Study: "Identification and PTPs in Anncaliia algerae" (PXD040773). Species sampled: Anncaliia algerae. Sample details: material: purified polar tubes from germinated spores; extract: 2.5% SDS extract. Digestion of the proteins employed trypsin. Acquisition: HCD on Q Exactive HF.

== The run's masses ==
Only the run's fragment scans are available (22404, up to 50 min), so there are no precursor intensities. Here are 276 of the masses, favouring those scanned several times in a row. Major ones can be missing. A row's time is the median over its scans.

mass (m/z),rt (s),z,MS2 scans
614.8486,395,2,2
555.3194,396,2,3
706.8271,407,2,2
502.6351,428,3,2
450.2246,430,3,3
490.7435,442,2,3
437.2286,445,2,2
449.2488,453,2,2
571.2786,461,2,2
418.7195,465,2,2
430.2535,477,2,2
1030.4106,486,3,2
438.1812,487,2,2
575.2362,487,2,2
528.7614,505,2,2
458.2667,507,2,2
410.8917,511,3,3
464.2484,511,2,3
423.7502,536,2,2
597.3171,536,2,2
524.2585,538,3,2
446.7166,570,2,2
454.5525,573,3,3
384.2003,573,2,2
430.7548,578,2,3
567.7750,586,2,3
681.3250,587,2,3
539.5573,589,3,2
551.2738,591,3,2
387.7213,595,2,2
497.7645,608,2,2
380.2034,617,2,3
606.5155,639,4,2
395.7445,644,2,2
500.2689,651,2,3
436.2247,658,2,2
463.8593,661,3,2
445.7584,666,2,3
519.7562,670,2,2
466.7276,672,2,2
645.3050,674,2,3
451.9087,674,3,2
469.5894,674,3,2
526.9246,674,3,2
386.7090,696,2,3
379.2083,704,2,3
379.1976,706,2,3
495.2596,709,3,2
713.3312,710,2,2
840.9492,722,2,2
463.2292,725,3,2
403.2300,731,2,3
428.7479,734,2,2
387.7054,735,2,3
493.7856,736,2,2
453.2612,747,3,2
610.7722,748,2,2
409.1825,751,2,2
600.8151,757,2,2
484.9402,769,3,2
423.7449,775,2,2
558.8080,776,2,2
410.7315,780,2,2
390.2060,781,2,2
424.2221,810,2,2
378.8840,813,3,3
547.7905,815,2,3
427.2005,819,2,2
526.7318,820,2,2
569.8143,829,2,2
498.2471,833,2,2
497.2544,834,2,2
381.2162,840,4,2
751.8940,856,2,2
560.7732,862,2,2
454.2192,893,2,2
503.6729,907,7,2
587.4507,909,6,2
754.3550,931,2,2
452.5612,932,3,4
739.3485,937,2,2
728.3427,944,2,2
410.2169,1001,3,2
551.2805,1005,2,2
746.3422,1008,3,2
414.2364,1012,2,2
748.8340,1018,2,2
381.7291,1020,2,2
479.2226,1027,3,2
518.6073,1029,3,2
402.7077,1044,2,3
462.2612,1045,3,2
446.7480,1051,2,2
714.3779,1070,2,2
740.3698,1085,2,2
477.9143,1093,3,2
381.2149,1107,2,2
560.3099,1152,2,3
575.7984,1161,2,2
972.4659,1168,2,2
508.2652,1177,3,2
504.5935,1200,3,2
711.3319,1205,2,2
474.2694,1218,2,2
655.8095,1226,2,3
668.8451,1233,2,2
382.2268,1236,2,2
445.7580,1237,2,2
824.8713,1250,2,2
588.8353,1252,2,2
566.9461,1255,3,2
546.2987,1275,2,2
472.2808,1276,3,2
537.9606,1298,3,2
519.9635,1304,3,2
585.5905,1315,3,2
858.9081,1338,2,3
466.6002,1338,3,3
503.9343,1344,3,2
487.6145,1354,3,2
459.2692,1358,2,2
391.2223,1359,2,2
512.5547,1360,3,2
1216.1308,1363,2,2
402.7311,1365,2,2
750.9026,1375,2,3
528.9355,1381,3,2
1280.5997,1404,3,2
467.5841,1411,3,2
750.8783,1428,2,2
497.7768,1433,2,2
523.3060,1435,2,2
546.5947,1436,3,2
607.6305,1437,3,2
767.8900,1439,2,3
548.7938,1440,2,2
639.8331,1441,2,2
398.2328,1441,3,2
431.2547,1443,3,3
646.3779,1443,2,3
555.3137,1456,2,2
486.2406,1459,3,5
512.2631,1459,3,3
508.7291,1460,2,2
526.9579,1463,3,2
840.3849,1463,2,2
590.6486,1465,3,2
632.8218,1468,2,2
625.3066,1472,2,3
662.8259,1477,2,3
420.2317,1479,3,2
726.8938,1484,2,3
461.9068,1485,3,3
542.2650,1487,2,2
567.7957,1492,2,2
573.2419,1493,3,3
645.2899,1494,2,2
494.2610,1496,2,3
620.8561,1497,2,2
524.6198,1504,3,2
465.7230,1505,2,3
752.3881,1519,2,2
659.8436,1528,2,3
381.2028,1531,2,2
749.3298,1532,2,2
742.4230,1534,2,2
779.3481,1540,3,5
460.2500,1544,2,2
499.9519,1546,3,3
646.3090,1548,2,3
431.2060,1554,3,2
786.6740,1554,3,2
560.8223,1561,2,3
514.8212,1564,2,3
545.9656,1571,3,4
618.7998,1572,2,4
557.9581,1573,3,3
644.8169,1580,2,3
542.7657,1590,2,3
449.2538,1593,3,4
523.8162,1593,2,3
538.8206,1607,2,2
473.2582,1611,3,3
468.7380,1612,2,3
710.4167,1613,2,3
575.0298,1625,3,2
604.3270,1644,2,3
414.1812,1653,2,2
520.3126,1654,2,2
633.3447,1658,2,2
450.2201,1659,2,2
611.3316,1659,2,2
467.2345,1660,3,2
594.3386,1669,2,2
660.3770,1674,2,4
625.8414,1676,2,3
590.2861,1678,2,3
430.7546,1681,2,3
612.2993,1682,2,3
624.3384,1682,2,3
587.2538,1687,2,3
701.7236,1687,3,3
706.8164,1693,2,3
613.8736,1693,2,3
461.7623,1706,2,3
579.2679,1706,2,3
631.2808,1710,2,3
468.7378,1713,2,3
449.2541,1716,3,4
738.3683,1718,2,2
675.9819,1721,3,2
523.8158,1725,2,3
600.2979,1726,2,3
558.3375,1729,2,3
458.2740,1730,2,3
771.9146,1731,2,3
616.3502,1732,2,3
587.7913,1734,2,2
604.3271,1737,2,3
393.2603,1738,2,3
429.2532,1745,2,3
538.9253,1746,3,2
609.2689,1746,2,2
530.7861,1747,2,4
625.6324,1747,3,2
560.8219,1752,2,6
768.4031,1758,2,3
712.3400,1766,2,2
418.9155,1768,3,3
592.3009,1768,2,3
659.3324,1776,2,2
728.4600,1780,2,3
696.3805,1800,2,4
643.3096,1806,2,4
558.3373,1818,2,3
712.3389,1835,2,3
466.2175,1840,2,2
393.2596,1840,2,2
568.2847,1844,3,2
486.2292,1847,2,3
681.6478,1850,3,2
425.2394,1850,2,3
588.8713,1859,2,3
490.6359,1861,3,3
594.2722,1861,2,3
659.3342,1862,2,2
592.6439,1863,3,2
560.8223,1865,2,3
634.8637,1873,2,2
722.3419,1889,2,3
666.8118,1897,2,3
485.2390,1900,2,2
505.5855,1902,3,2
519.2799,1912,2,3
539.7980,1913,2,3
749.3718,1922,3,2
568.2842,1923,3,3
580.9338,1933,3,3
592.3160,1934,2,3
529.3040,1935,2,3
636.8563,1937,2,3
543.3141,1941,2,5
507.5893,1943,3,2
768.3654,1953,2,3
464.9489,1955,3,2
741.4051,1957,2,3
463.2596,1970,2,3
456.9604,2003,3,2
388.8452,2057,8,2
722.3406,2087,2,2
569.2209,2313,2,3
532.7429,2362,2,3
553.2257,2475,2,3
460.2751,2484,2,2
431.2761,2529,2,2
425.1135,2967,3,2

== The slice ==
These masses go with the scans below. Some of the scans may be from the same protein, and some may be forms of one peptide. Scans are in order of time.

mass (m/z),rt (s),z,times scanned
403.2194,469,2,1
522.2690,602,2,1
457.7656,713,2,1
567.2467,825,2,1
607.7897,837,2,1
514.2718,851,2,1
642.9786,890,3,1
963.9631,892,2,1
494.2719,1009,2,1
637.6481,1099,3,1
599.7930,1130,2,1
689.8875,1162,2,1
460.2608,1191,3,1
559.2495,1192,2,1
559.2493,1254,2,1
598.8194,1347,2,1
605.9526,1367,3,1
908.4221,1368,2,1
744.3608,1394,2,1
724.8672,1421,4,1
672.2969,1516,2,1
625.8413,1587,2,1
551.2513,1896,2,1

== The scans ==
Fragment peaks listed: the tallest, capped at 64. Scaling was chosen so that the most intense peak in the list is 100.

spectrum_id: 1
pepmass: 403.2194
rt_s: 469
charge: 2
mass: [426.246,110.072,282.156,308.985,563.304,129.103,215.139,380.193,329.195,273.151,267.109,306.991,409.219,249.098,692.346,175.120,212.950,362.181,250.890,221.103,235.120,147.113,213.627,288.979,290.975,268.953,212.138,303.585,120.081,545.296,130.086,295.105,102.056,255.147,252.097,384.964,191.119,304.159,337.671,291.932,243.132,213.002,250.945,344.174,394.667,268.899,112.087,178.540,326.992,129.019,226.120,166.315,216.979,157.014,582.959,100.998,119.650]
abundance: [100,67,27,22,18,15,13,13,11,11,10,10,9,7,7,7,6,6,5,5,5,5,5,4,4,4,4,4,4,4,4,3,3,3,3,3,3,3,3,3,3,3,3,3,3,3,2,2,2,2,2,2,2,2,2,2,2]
Fragment matches: y1 +R at 175.120; y3 +GP at 329.195; y4 +P at 426.246; y4 2+ at 213.627; y5 +H at 563.304; y5 2+ at 282.156; y6 +E at 692.346; b2 +IE at 243.132; b3 +H at 380.193; y2-NH3 at 255.147; y4-NH3 at 409.219; y6-H2O 2+ at 337.671; b3-H2O at 362.181; a2 at 215.139; HP internal at 235.120; EH-H2O internal at 249.098; EH internal at 267.109; immonium E at 102.056; immonium H at 110.072; immonium R-NH3 at 112.087
Peptide matches:
1. IEHPGPR, strong, 90%
From: Chaperone DnaK (H312_03534, A0A059EWH9)

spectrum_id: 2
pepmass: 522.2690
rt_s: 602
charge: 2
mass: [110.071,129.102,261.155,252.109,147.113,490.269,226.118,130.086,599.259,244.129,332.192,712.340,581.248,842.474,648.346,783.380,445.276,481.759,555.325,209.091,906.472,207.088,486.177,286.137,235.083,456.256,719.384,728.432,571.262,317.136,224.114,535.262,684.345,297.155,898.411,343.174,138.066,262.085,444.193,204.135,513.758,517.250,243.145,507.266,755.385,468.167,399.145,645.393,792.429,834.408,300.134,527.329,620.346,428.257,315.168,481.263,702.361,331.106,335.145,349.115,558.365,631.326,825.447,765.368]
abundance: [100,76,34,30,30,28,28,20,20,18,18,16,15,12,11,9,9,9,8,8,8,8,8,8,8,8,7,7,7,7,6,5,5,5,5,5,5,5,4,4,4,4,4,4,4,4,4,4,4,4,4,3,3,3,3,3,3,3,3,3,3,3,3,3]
Fragment matches: y1 +K at 147.113; y2 +N at 261.155; y3 +A at 332.192; y4 +L at 445.276; y5 +I at 558.365; y6 +S at 645.393; y7 +M[Oxidation] at 792.429; y8 +N at 906.472; b2 +HN at 252.109; b3 +M[Oxidation] at 399.145; b4 +S at 486.177; b5 +I at 599.259; b5 2+ at 300.134; b6 +L at 712.340; b7 +A at 783.380; y1-H2O at 129.102; y1-NH3 at 130.086; y2-H2O at 243.145; y2-NH3 at 244.129; y3-NH3 at 315.168; y7-CH4SO at 728.432; y8-CH4SO at 842.474; b2-NH3 at 235.083; b3-CH4SO at 335.145; b4-H2O at 468.167; b5-CH4SO at 535.262; b5-H2O at 581.248; b6-CH4SO at 648.346; b7-CH4SO at 719.384; b7-H2O at 765.368; a2 at 224.114; a5 at 571.262; a6 at 684.345; a7 at 755.385; p-CH4SO 2+ at 490.269; p-NH3 2+ at 513.758; NM[Oxidation] internal at 262.085; NM[Oxidation]S-H2O internal at 331.106; NM[Oxidation]S internal at 349.115; immonium H at 110.071
Peptide matches:
1. HNM[Oxidation]SILANK, very strong, 99%
From: Chaperone DnaK (H312_03534, A0A059EWH9)

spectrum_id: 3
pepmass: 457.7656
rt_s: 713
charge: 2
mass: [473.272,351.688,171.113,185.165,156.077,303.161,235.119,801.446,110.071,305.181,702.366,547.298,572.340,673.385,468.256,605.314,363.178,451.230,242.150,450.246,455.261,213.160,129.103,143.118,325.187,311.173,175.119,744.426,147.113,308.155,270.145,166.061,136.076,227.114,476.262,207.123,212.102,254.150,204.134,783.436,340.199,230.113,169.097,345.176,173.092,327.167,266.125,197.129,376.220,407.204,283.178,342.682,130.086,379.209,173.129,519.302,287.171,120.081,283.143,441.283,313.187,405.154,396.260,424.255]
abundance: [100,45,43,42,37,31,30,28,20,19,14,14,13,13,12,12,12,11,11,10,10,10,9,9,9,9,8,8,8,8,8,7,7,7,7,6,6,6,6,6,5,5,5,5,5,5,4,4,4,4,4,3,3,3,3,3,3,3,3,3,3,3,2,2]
Fragment matches: y1 +K at 147.113; y2 +G at 204.134; y3 +T at 305.181; y4 +A at 376.220; y5 +P at 473.272; y6 +V at 572.340; y7 +T at 673.385; y8 +A at 744.426; y9 +G at 801.446; b2 +LG at 171.113; b3 +A at 242.150; y1-H2O at 129.103; y1-NH3 at 130.086; y3-H2O at 287.171; y5-H2O at 455.261; y9-H2O at 783.436; b4-H2O at 325.187; b5-H2O at 424.255; a2 at 143.118; GAT-H2O internal at 212.102; GAT internal at 230.113; PAT internal at 270.145; PATG internal at 327.167
Peptide matches:
1. LGATVPATGK, strong, 90%
From: Chaperone DnaK (H312_03534, A0A059EWH9)

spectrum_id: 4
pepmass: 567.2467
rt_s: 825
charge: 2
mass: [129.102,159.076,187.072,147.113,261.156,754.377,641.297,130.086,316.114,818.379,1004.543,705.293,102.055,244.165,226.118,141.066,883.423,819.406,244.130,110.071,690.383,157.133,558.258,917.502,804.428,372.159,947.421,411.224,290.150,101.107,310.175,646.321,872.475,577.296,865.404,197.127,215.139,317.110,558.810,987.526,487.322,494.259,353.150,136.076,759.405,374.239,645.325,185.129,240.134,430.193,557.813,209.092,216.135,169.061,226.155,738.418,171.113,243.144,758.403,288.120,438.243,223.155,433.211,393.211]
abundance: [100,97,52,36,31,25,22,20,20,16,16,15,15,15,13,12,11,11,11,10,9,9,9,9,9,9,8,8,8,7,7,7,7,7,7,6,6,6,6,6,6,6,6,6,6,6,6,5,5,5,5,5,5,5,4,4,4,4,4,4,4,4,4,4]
Fragment matches: y1 +K at 147.113; y2 +Y at 310.175; y3 +T at 411.224; y4 +M[Oxidation] at 558.258; y5 +M[Oxidation] at 705.293; y5 2+ at 353.150; y6 +L at 818.379; y7 +E at 947.421; b2 +DA at 187.072; b3 +E at 316.114; y1-H2O at 129.102; y1-NH3 at 130.086; y3-H2O at 393.211; y4-CH4SO at 494.259; y5-CH4SO at 641.297; y6-CH4SO at 754.377; y7-CH4SO at 883.423; b2-H2O at 169.061; a2 at 159.076; a3 at 288.120; immonium K at 101.107; immonium E at 102.055; immonium Y at 136.076
Peptide matches:
1. DAELM[Oxidation]M[Oxidation]TYK, very strong, 99%
From: Chaperone DnaK (H312_03534, A0A059EWH9)

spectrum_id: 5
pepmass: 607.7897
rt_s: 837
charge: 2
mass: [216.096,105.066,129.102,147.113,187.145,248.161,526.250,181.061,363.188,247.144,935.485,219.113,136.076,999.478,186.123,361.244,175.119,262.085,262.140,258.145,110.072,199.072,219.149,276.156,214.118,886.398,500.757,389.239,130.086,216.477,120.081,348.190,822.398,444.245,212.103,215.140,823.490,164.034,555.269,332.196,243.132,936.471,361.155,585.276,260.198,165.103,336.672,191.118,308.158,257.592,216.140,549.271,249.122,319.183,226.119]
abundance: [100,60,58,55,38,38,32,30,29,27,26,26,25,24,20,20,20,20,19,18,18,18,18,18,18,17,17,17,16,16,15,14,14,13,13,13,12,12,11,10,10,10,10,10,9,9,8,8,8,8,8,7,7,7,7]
Fragment matches: y1 +K at 147.113; y2 +D at 262.140; y3 +T at 363.188; y4 +Y at 526.250; y7 +NM[Oxidation]V at 886.398; y8 +L at 999.478; b2 +SQ at 216.096; y1-H2O at 129.102; y1-NH3 at 130.086; y7-CH4SO at 822.398; y8-CH4SO at 935.485; y9-H2O 2+ at 555.269; b2-NH3 at 199.072; NM[Oxidation]V internal at 361.155; immonium Y at 136.076
Peptide matches:
1. SQLNM[Oxidation]VYTDK, very strong, 99%
From: Chaperone DnaK (H312_03534, A0A059EWH9)

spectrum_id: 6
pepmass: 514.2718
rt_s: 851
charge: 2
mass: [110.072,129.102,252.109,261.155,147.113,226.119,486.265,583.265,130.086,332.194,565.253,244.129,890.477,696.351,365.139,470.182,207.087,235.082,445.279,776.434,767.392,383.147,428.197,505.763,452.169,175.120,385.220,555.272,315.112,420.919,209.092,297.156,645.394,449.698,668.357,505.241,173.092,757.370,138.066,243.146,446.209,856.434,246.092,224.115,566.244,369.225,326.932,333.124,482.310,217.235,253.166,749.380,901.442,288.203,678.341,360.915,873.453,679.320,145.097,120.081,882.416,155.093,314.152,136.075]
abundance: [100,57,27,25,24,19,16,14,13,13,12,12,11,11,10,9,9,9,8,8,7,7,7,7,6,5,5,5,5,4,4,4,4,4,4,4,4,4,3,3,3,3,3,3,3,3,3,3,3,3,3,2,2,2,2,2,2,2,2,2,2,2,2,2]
Relative to scan 2, the neutral mass is about 15.99 Da lighter. Recurring here: that scan's b2, y1, y2, y3, y4 and y6. Shifted by that mass: that scan's b3 to 383.147, b4 to 470.182, b5 to 583.265, b6 to 696.351, b7 to 767.392.
Fragment matches: y1 +K at 147.113; y2 +N at 261.155; y3 +A at 332.194; y4 +L at 445.279; y6 +SI at 645.394; y7 +M at 776.434; y8 +N at 890.477; b2 +HN at 252.109; b3 +M at 383.147; b4 +S at 470.182; b5 +I at 583.265; b6 +L at 696.351; b7 +A at 767.392; y1-H2O at 129.102; y1-NH3 at 130.086; y2-H2O at 243.146; y2-NH3 at 244.129; y8-NH3 at 873.453; b2-NH3 at 235.082; b3-H2O at 365.139; b4-H2O at 452.169; b5-H2O at 565.253; b5-NH3 at 566.244; b6-H2O at 678.341; b6-NH3 at 679.320; b7-H2O at 749.380; a2 at 224.115; a5 at 555.272; a6 at 668.357; p-NH3 2+ at 505.763; NM internal at 246.092; NMS-H2O internal at 315.112; NMS internal at 333.124; NMSI internal at 446.209; immonium H at 110.072
Peptide matches:
1. HNMSILANK, very strong, 99%
From: Chaperone DnaK (H312_03534, A0A059EWH9)

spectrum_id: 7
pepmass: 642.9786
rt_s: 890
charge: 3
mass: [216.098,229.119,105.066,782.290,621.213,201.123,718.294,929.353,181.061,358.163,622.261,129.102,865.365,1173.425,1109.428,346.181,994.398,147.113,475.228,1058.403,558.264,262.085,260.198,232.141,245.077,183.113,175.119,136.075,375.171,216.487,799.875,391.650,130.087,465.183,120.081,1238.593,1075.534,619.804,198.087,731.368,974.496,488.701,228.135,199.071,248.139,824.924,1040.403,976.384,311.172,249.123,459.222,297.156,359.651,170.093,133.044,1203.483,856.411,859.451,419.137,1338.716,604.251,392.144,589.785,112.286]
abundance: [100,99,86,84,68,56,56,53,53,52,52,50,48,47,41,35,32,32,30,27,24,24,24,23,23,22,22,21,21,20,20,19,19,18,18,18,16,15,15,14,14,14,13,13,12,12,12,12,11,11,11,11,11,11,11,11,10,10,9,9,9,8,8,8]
Against scan 5, the neutral mass is about 712.35 Da heavier. Recurring here: scan 5's b2 and y1. Moved by the same mass: scan 5's y2 to 974.496 (y8 here), y3 to 1075.534 (y9 here), y4 to 1238.593 (y10 here).
Fragment matches: y1 +K at 147.113; y2 +L at 260.198; y6 at 731.368; y7 +K at 859.451; y8 +D at 974.496; y9 +T at 1075.534; y10 +Y at 1238.593; y10 2+ at 619.804; y13 2+ +NM[Oxidation]V at 799.875; y14 2+ +L at 856.411; b2 +SQ at 216.098; y1-H2O at 129.102; y1-NH3 at 130.087; b2-H2O at 198.087; b2-NH3 at 199.071; b3-H2O at 311.172; b10-H2O 2+ at 589.785; LNM[Oxidation] internal at 375.171; TDKN internal at 459.222; immonium Y at 136.075
Peptide matches:
1. SQLNM[Oxidation]VYTDKNNNELK, very strong, 99%
From: Chaperone DnaK (H312_03534, A0A059EWH9)

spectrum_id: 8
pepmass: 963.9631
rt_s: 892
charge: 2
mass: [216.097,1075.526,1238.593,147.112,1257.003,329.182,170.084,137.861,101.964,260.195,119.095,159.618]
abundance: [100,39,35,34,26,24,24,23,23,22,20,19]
The same neutral mass as scan 7, at another charge and at about the same time. Shared peaks include that scan's b2, y1, y2, y9 and y10.
Fragment matches: y1 +K at 147.112; y2 +L at 260.195; y9 at 1075.526; y10 +Y at 1238.593; b2 +SQ at 216.097; b3 +L at 329.182
Peptide matches:
1. SQLNM[Oxidation]VYTDKNNNELK, strong, 90%
From: Chaperone DnaK (H312_03534, A0A059EWH9)

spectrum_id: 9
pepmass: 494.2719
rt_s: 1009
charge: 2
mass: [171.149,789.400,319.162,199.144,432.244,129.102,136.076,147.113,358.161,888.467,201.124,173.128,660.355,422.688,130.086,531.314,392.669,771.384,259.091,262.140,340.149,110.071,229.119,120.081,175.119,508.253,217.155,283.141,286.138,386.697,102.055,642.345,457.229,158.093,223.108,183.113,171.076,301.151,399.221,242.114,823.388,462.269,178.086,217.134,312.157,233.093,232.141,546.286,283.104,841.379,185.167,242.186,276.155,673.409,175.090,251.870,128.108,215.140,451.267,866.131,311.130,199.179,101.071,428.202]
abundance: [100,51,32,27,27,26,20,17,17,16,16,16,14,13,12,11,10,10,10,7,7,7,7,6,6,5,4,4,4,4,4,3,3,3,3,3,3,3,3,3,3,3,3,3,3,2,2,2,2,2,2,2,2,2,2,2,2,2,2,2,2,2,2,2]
Fragment matches: y1 +K at 147.113; y2 +D at 262.140; y3 +G at 319.162; y4 +I at 432.244; y5 +V at 531.314; y6 +E at 660.355; y7 +E at 789.400; y8 +V at 888.467; b2 +VV at 199.144; b4 +EE at 457.229; y1-H2O at 129.102; y1-NH3 at 130.086; y3-H2O at 301.151; y6-H2O at 642.345; y7-H2O at 771.384; a2 at 171.149; VE-CO internal at 201.124; VE internal at 229.119; EE internal at 259.091; IGD internal at 286.138; VEE-H2O internal at 340.149; VEE internal at 358.161; immonium E at 102.055
Peptide matches:
1. VVEEVIGDK, very strong, 99%
From: Chaperone DnaK (H312_03534, A0A059EWH9)

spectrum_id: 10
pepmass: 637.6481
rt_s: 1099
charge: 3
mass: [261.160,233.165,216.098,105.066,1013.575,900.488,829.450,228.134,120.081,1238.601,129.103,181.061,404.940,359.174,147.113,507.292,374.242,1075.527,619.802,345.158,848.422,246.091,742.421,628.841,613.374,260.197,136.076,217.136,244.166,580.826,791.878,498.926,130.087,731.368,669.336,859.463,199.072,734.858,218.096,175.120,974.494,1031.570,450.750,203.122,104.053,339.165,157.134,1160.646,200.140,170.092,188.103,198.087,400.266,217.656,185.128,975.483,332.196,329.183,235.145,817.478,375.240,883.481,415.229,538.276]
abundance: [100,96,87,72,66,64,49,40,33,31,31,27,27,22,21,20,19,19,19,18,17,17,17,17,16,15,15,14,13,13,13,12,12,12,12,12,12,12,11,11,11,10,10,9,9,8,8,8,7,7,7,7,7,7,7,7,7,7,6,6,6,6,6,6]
Against scan 8, this peptide measures about 15.99 Da lighter. The peaks in common include that scan's b2, b3, y1, y2, y9 and y10.
Fragment matches: y1 +K at 147.113; y2 +L at 260.197; y6 at 731.368; y7 +K at 859.463; y8 +D at 974.494; y9 +T at 1075.527; y9 2+ at 538.276; y10 +Y at 1238.601; y10 2+ at 619.802; y11 2+ +V at 669.336; y12 2+ +M at 734.858; y13 2+ +N at 791.878; y14 2+ +L at 848.422; b2 +SQ at 216.098; b3 +L at 329.183; y1-H2O at 129.103; y1-NH3 at 130.087; b2-H2O at 198.087; b2-NH3 at 199.072; a2 at 188.103; NMV internal at 345.158; LNM internal at 359.174; immonium M at 104.053; immonium Y at 136.076
Peptide matches:
1. SQLNMVYTDKNNNELK, very strong, 99%
From: Chaperone DnaK (H312_03534, A0A059EWH9)

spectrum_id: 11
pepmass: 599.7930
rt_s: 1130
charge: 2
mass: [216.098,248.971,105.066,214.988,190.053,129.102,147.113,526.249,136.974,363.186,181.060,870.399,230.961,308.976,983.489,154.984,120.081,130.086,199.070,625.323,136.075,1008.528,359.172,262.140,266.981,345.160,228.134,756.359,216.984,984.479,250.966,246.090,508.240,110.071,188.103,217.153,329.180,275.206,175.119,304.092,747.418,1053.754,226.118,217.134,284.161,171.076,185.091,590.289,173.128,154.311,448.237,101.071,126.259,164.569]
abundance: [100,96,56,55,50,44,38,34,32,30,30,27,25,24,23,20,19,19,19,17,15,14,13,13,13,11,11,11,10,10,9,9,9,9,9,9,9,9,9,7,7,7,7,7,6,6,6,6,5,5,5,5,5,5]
Relative to scan 5, this peptide measures about 15.99 Da lighter. Recurring here: scan 5's b2, y1, y2, y3 and y4. Shifted by that mass: that scan's y7 to 870.399, y8 to 983.489.
Fragment matches: y1 +K at 147.113; y2 +D at 262.140; y3 +T at 363.186; y4 +Y at 526.249; y5 +V at 625.323; y6 +M at 756.359; y7 +N at 870.399; y8 +L at 983.489; b2 +SQ at 216.098; b3 +L at 329.180; y1-H2O at 129.102; y1-NH3 at 130.086; y4-H2O at 508.240; b2-NH3 at 199.070; a2 at 188.103; NMV internal at 345.160; LNM internal at 359.172; immonium Q at 101.071; immonium Y at 136.075
Peptide matches:
1. SQLNMVYTDK, very strong, 99%
From: Chaperone DnaK (H312_03534, A0A059EWH9)

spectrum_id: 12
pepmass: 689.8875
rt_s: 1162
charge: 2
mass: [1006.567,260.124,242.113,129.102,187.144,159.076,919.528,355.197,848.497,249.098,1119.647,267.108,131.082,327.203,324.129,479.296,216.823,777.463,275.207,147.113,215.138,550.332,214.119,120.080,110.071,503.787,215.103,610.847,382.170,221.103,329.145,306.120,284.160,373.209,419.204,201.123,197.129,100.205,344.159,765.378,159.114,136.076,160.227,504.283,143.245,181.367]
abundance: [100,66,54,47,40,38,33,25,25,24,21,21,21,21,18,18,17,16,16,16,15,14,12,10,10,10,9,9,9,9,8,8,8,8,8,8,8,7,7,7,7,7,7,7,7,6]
Fragment matches: y1 +K at 147.113; y2 +K at 275.207; y4 +GF at 479.296; y5 +A at 550.332; y7 +NI at 777.463; y8 +A at 848.497; y9 +A at 919.528; y10 +S at 1006.567; y10 2+ at 503.787; y11 +I at 1119.647; y12 2+ +T at 610.847; b2 +SA at 159.076; b3 +T at 260.124; b4 +I at 373.209; y1-H2O at 129.102; b3-H2O at 242.113; b4-H2O at 355.197; a2 at 131.082; TI-CO internal at 187.144; TI-H2O internal at 197.129; IS internal at 201.123; TI internal at 215.138; SAAN internal at 344.159; immonium F at 120.080
Peptide matches:
1. SATISAANIAGFKK, very strong, 99%
From: Chaperone DnaK (H312_03534, A0A059EWH9)

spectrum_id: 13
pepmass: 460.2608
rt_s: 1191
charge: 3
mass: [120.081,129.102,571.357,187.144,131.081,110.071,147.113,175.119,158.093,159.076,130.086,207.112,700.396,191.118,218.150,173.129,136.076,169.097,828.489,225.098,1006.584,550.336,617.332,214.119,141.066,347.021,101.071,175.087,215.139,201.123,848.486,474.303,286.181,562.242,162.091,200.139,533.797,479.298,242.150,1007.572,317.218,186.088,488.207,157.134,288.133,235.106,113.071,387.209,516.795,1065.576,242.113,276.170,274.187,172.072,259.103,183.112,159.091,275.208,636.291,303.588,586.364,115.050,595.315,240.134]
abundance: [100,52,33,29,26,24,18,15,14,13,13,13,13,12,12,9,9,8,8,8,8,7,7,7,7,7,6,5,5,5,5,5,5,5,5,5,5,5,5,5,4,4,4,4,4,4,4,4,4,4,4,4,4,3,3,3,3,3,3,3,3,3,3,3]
The same neutral mass as scan 12, at another charge and at about the same time. Shared peaks include scan 12's b2, y1, y2, y4 and y5.
Fragment matches: y1 +K at 147.113; y2 +K at 275.208; y4 +GF at 479.298; y5 +A at 550.336; b2 +SA at 159.076; y1-H2O at 129.102; y1-NH3 at 130.086; b2-H2O at 141.066; b3-H2O at 242.113; a2 at 131.081; IAG internal at 242.150; immonium F at 120.081
Peptide matches:
1. SATISAANIAGFKK, very strong, 99%
From: Chaperone DnaK (H312_03534, A0A059EWH9)

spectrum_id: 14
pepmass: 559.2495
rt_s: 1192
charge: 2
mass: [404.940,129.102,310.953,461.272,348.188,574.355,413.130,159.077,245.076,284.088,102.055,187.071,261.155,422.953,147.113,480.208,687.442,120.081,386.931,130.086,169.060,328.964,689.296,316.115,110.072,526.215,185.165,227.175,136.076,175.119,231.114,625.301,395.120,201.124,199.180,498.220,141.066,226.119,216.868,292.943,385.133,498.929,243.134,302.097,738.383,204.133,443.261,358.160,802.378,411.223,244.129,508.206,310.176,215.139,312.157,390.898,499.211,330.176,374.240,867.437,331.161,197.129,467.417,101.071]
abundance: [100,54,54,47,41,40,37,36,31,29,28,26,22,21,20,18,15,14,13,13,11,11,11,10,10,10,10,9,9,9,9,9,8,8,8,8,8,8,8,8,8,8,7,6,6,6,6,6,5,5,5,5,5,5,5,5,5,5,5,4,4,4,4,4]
Compared with scan 4, the neutral mass is about 15.99 Da lighter. Recurring here: scan 4's b2, b3, y1, y2 and y3. Shifted by that mass: scan 4's y5 to 689.296, y6 to 802.378.
Fragment matches: y1 +K at 147.113; y2 +Y at 310.176; y3 +T at 411.223; y5 +M[Oxidation]M at 689.296; y6 +L at 802.378; b2 +DA at 187.071; b3 +E at 316.115; y1-H2O at 129.102; y1-NH3 at 130.086; y5-CH4SO at 625.301; y6-CH4SO at 738.383; b2-H2O at 169.060; a2 at 159.077; immonium E at 102.055; immonium Y at 136.076
Peptide matches:
1. DAELM[Oxidation]MTYK, weak, 60%
2. DAELMM[Oxidation]TYK, weak, 40%
The site of the modification is ambiguous.
From: Chaperone DnaK (H312_03534, A0A059EWH9)

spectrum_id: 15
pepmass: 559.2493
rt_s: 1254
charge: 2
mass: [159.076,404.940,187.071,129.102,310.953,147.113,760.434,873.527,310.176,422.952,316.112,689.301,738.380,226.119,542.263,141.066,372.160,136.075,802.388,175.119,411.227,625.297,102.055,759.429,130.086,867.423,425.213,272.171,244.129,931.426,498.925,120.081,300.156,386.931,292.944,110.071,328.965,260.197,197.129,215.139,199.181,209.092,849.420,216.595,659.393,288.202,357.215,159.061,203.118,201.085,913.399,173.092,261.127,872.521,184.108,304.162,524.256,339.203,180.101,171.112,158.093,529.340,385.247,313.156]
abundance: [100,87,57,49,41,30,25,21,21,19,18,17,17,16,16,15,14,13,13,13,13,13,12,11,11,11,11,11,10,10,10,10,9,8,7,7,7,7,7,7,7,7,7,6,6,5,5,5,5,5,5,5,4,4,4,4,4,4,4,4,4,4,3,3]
Against scan 4, this peptide measures about 15.99 Da lighter. Shared peaks include that scan's b2, b3, y1, y2 and y3. Shifted by that mass: that scan's y4 to 542.263, y5 to 689.301, y6 to 802.388, y7 to 931.426.
Fragment matches: y1 +K at 147.113; y2 +Y at 310.176; y3 +T at 411.227; y4 +M at 542.263; y5 +M[Oxidation] at 689.301; y6 +L at 802.388; y7 +E at 931.426; b2 +DA at 187.071; b3 +E at 316.112; y1-H2O at 129.102; y1-NH3 at 130.086; y4-H2O at 524.256; y5-CH4SO at 625.297; y6-CH4SO at 738.380; y7-CH4SO at 867.423; a2 at 159.076; immonium E at 102.055; immonium Y at 136.075
Peptide matches:
1. DAELM[Oxidation]MTYK, very strong, 99%
From: Chaperone DnaK (H312_03534, A0A059EWH9)

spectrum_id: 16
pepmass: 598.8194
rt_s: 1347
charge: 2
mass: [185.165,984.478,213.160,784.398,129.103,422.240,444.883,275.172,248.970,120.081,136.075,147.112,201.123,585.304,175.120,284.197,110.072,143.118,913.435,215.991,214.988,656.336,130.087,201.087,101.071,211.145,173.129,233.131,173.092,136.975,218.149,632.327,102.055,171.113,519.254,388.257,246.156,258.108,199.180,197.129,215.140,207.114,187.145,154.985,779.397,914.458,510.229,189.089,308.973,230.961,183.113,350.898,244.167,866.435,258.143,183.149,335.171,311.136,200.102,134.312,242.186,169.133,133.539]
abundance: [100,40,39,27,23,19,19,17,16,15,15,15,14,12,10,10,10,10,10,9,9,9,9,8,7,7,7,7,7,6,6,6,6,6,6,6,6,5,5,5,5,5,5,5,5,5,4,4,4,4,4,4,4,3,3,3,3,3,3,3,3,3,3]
Fragment matches: y1 +K at 147.112; y2 +A at 218.149; y3 +G at 275.172; y4 +F at 422.240; y5 +Y at 585.304; y6 +A at 656.336; y8 +GA at 784.398; y9 +E at 913.435; y10 +A at 984.478; b2 +IV at 213.160; b3 +A at 284.197; y1-H2O at 129.103; y1-NH3 at 130.087; y2-NH3 at 201.123; y3-NH3 at 258.143; a2 at 185.165; VA-CO internal at 143.118; VA internal at 171.113; AE-CO internal at 173.092; GAA internal at 200.102; AE internal at 201.087; AEG internal at 258.108; YF internal at 311.136; immonium E at 102.055; immonium F at 120.081; immonium Y at 136.075
Peptide matches:
1. IVAEGAAYFGAK, very strong, 99%
From: Chaperone DnaK (H312_03534, A0A059EWH9)

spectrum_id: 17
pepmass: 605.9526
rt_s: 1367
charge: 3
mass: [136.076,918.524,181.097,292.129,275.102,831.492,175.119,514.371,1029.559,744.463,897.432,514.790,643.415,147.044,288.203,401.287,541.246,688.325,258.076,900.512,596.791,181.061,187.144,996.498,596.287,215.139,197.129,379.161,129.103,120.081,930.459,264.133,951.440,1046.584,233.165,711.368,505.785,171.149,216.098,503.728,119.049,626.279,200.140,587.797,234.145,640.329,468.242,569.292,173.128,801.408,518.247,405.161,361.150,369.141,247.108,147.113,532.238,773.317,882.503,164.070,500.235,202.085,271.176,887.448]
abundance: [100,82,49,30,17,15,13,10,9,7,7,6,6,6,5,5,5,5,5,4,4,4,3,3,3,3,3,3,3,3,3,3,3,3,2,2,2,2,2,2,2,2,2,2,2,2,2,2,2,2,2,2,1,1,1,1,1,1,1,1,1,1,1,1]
Fragment matches: y1 +K at 147.113; y2 +S at 234.145; y5 +DYN at 626.279; y6 +M[Oxidation] at 773.317; b6 at 688.325; b7 +I at 801.408; b8 +E at 930.459; y1-H2O at 129.103; y8-CH4SO at 951.440; immonium Y at 136.076
Peptide matches:
1. SSLREDIELM[Oxidation]DYNSK, very strong, 99%
From: Chaperone DnaK (H312_03534, A0A059EWH9)

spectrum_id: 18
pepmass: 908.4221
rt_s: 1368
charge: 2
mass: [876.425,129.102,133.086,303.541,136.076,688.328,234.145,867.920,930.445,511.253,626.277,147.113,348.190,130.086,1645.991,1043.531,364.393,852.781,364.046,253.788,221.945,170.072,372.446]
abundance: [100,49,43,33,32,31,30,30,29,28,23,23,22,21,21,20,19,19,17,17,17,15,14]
The same neutral mass as scan 17, at another charge and at about the same time. Shared peaks include that scan's b6, b8, y1, y2 and y5.
Fragment matches: y1 +K at 147.113; y2 +S at 234.145; y3 +N at 348.190; y4 +Y at 511.253; y5 +D at 626.277; b6 at 688.328; b8 +IE at 930.445; b9 +L at 1043.531; y1-H2O at 129.102; y1-NH3 at 130.086; p-CH4SO 2+ at 876.425; immonium Y at 136.076
Peptide matches:
1. SSLREDIELM[Oxidation]DYNSK, very strong, 99%
From: Chaperone DnaK (H312_03534, A0A059EWH9)

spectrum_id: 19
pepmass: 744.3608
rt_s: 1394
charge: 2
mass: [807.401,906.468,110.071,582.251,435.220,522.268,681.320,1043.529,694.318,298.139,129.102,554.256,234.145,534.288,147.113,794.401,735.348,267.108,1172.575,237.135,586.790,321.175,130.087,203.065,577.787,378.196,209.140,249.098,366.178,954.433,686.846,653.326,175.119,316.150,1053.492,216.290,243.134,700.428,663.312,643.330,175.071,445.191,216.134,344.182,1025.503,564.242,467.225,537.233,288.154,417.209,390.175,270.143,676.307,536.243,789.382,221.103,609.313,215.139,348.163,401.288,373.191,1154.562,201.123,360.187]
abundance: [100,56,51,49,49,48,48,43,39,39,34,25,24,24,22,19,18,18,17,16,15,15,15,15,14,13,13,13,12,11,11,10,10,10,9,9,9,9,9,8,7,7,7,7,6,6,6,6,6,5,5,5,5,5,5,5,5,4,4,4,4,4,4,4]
Fragment matches: y1 +K at 147.113; y2 +S at 234.145; y3 +S at 321.175; y4 +G at 378.196; y5 +G at 435.220; y6 +V at 534.288; y7 +C[Carbamidomethyl] at 694.318; y8 +L at 807.401; y9 +V at 906.468; y10 +H at 1043.529; y10 2+ at 522.268; y11 +E at 1172.575; y11 2+ at 586.790; y12 2+ +I at 643.330; y13 2+ +S at 686.846; b2 +DS at 203.065; b3 +I at 316.150; b4 +E at 445.191; b5 +H at 582.251; b6 +V at 681.320; b7 +L at 794.401; b8 +C[Carbamidomethyl] at 954.433; b9 +V at 1053.492; y1-H2O at 129.102; y1-NH3 at 130.087; y2-H2O at 216.134; y4-H2O at 360.187; y5-H2O at 417.209; y7-H2O at 676.307; y8-H2O at 789.382; y11-H2O at 1154.562; y11-H2O 2+ at 577.787; b3-H2O at 298.139; b5-H2O at 564.242; b6-H2O at 663.312; a2 at 175.071; a3 at 288.154; a5 at 554.256; a6 at 653.326; a9 at 1025.503; p-H2O 2+ at 735.348; SI internal at 201.123; HV-CO internal at 209.140; IE-CO internal at 215.139; HV internal at 237.135; IE internal at 243.134; EH-H2O internal at 249.098; EH internal at 267.108; EHV-H2O internal at 348.163; EHV internal at 366.178; VLC[Carbamidomethyl] internal at 373.191; SIEH internal at 467.225; immonium H at 110.071
Peptide matches:
1. DSIEHVLC[Carbamidomethyl]VGGSSK, very strong, 99%
From: Chaperone DnaK (H312_03534, A0A059EWH9)

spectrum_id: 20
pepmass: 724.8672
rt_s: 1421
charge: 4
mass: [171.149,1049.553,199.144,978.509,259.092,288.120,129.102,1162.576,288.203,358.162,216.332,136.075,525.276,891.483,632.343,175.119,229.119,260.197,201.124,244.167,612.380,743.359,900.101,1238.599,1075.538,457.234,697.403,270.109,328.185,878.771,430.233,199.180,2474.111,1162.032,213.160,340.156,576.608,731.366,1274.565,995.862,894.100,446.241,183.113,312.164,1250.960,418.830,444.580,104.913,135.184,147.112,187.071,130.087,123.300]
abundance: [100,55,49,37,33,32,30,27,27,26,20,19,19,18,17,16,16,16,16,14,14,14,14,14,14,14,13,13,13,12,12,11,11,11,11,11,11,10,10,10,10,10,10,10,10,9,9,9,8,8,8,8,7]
Fragment matches: y1 +K at 147.112; y2 +L at 260.197; y6 at 731.366; y7 2+ +K at 430.233; y9 +TD at 1075.538; y10 +Y at 1238.599; b2 +VV at 199.144; b3 +E at 328.185; b4 +E at 457.234; y1-H2O at 129.102; y1-NH3 at 130.087; a2 at 171.149; VEE internal at 358.162; immonium Y at 136.075
Peptide matches:
1. VVEEVIGDKSQLNM[Oxidation]VYTDKNNNELK selected as M+1, strong, 90%
From: Chaperone DnaK (H312_03534, A0A059EWH9)

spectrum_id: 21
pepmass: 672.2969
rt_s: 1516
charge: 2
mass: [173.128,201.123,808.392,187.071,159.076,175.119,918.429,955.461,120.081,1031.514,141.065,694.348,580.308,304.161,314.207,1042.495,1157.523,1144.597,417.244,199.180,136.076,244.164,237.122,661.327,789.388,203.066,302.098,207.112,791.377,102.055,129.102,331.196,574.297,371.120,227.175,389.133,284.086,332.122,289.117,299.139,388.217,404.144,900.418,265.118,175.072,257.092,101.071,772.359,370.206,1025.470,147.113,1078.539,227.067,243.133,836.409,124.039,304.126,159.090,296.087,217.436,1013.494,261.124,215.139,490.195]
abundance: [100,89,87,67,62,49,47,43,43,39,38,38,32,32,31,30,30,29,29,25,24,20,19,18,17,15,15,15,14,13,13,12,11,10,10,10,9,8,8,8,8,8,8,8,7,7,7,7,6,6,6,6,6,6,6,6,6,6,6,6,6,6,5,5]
Fragment matches: y1 +R at 175.119; y2 +E at 304.161; y3 +L at 417.244; y4 +Y at 580.308; y5 +N at 694.348; y6 +N at 808.392; y7 +F at 955.461; y8 +S at 1042.495; y9 +D at 1157.523; b2 +GE at 187.071; b3 +D at 302.098; b4 +S at 389.133; y8-NH3 at 1025.470; b3-H2O at 284.086; b4-H2O at 371.120; a2 at 159.076; DS-CO internal at 175.072; DS internal at 203.066; LE-CO internal at 215.139; LE internal at 243.133; immonium E at 102.055; immonium F at 120.081; immonium Y at 136.076
Peptide matches:
1. GEDSFNNYLER, very strong, 99%
From: Chaperone DnaK (H312_03534, A0A059EWH9)

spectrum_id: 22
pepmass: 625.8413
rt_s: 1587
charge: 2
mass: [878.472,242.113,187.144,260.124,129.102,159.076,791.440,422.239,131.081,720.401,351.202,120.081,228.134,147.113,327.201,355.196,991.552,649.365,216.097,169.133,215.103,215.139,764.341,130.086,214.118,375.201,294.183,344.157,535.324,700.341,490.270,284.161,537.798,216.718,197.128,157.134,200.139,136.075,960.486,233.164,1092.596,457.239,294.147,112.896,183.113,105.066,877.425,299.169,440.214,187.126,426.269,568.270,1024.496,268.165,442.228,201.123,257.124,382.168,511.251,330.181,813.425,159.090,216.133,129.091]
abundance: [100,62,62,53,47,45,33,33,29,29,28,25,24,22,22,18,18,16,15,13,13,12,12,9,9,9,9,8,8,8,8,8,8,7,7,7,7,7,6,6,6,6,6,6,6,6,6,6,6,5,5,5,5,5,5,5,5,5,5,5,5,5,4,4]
Relative to scan 12, the neutral mass is about 128.09 Da lighter. The peaks in common include scan 12's b2, b3 and y1. Moved by the same mass: scan 12's y4 to 351.202 (y3 here), y5 to 422.239 (y4 here), y7 to 649.365 (y6 here), y8 to 720.401 (y7 here), y9 to 791.440 (y8 here).
Fragment matches: y1 +K at 147.113; y2 +F at 294.183; y3 +G at 351.202; y4 +A at 422.239; y5 +I at 535.324; y6 +N at 649.365; y7 +A at 720.401; y8 +A at 791.440; y9 +S at 878.472; y10 +I at 991.552; y11 +T at 1092.596; b2 +SA at 159.076; b3 +T at 260.124; y1-H2O at 129.102; y1-NH3 at 130.086; y11-H2O 2+ at 537.798; b3-H2O at 242.113; b4-H2O at 355.196; b5-H2O at 442.228; a2 at 131.081; IS-H2O internal at 183.113; TI-CO internal at 187.144; TI-H2O internal at 197.128; NI-CO internal at 200.139; IS internal at 201.123; TI internal at 215.139; NI internal at 228.134; AAN internal at 257.124; ANI internal at 299.169; SAAN internal at 344.157; immonium F at 120.081
Peptide matches:
1. SATISAANIAGFK, very strong, 99%
From: Chaperone DnaK (H312_03534, A0A059EWH9)

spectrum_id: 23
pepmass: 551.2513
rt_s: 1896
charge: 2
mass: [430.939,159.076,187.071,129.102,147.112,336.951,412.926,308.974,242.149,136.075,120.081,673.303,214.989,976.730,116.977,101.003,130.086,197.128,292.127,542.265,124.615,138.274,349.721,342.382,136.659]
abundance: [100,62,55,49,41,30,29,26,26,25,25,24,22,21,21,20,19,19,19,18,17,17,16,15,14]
Compared with scan 15, this peptide measures about 16.00 Da lighter. Recurring here: that scan's b2, y1 and y4. Shifted by that mass: that scan's y5 to 673.303.
Fragment matches: y1 +K at 147.112; y4 +MTY at 542.265; y5 +M at 673.303; b2 +DA at 187.071; y1-H2O at 129.102; y1-NH3 at 130.086; a2 at 159.076; immonium Y at 136.075
Peptide matches:
1. DAELMMTYK, very strong, 99%
From: Chaperone DnaK (H312_03534, A0A059EWH9)

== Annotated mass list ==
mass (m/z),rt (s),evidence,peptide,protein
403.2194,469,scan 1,IEHPGPR,Chaperone DnaK (A0A059EWH9)
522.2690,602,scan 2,HNM[Oxidation]SILANK,Chaperone DnaK (A0A059EWH9)
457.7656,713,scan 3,LGATVPATGK,Chaperone DnaK (A0A059EWH9)
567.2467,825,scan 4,DAELM[Oxidation]M[Oxidation]TYK,Chaperone DnaK (A0A059EWH9)
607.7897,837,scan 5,SQLNM[Oxidation]VYTDK,Chaperone DnaK (A0A059EWH9)
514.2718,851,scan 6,HNMSILANK,Chaperone DnaK (A0A059EWH9)
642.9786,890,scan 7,SQLNM[Oxidation]VYTDKNNNELK,Chaperone DnaK (A0A059EWH9)
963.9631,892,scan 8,SQLNM[Oxidation]VYTDKNNNELK,Chaperone DnaK (A0A059EWH9)
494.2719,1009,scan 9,VVEEVIGDK,Chaperone DnaK (A0A059EWH9)
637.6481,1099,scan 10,SQLNMVYTDKNNNELK,Chaperone DnaK (A0A059EWH9)
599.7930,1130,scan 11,SQLNMVYTDK,Chaperone DnaK (A0A059EWH9)
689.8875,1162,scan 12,SATISAANIAGFKK,Chaperone DnaK (A0A059EWH9)
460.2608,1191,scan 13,SATISAANIAGFKK,Chaperone DnaK (A0A059EWH9)
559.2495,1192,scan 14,DAELM[Oxidation]MTYK (site uncertain),Chaperone DnaK (A0A059EWH9)
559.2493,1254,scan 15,DAELM[Oxidation]MTYK,Chaperone DnaK (A0A059EWH9)
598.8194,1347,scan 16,IVAEGAAYFGAK,Chaperone DnaK (A0A059EWH9)
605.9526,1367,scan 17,SSLREDIELM[Oxidation]DYNSK,Chaperone DnaK (A0A059EWH9)
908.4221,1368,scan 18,SSLREDIELM[Oxidation]DYNSK,Chaperone DnaK (A0A059EWH9)
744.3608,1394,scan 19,DSIEHVLC[Carbamidomethyl]VGGSSK,Chaperone DnaK (A0A059EWH9)
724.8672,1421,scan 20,VVEEVIGDKSQLNM[Oxidation]VYTDKNNNELK selected as M+1,Chaperone DnaK (A0A059EWH9)
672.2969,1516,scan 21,GEDSFNNYLER,Chaperone DnaK (A0A059EWH9)
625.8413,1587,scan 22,SATISAANIAGFK,Chaperone DnaK (A0A059EWH9)
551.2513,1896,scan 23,DAELMMTYK,Chaperone DnaK (A0A059EWH9)

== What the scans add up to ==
- Scans 1, 2, 3, 4, 5, 6, 7, 8, 9, 10, 11, 12, 13, 14, 15, 16, 17, 18, 19, 20, 21, 22 and 23: 14 peptides of Chaperone DnaK (H312_03534, A0A059EWH9). These scans cover residues 100-114, 119-143, 184-197, 270-278, 359-369, 375-388, 414-425, 460-469, 507-513 and 573-581 of its 662 residues.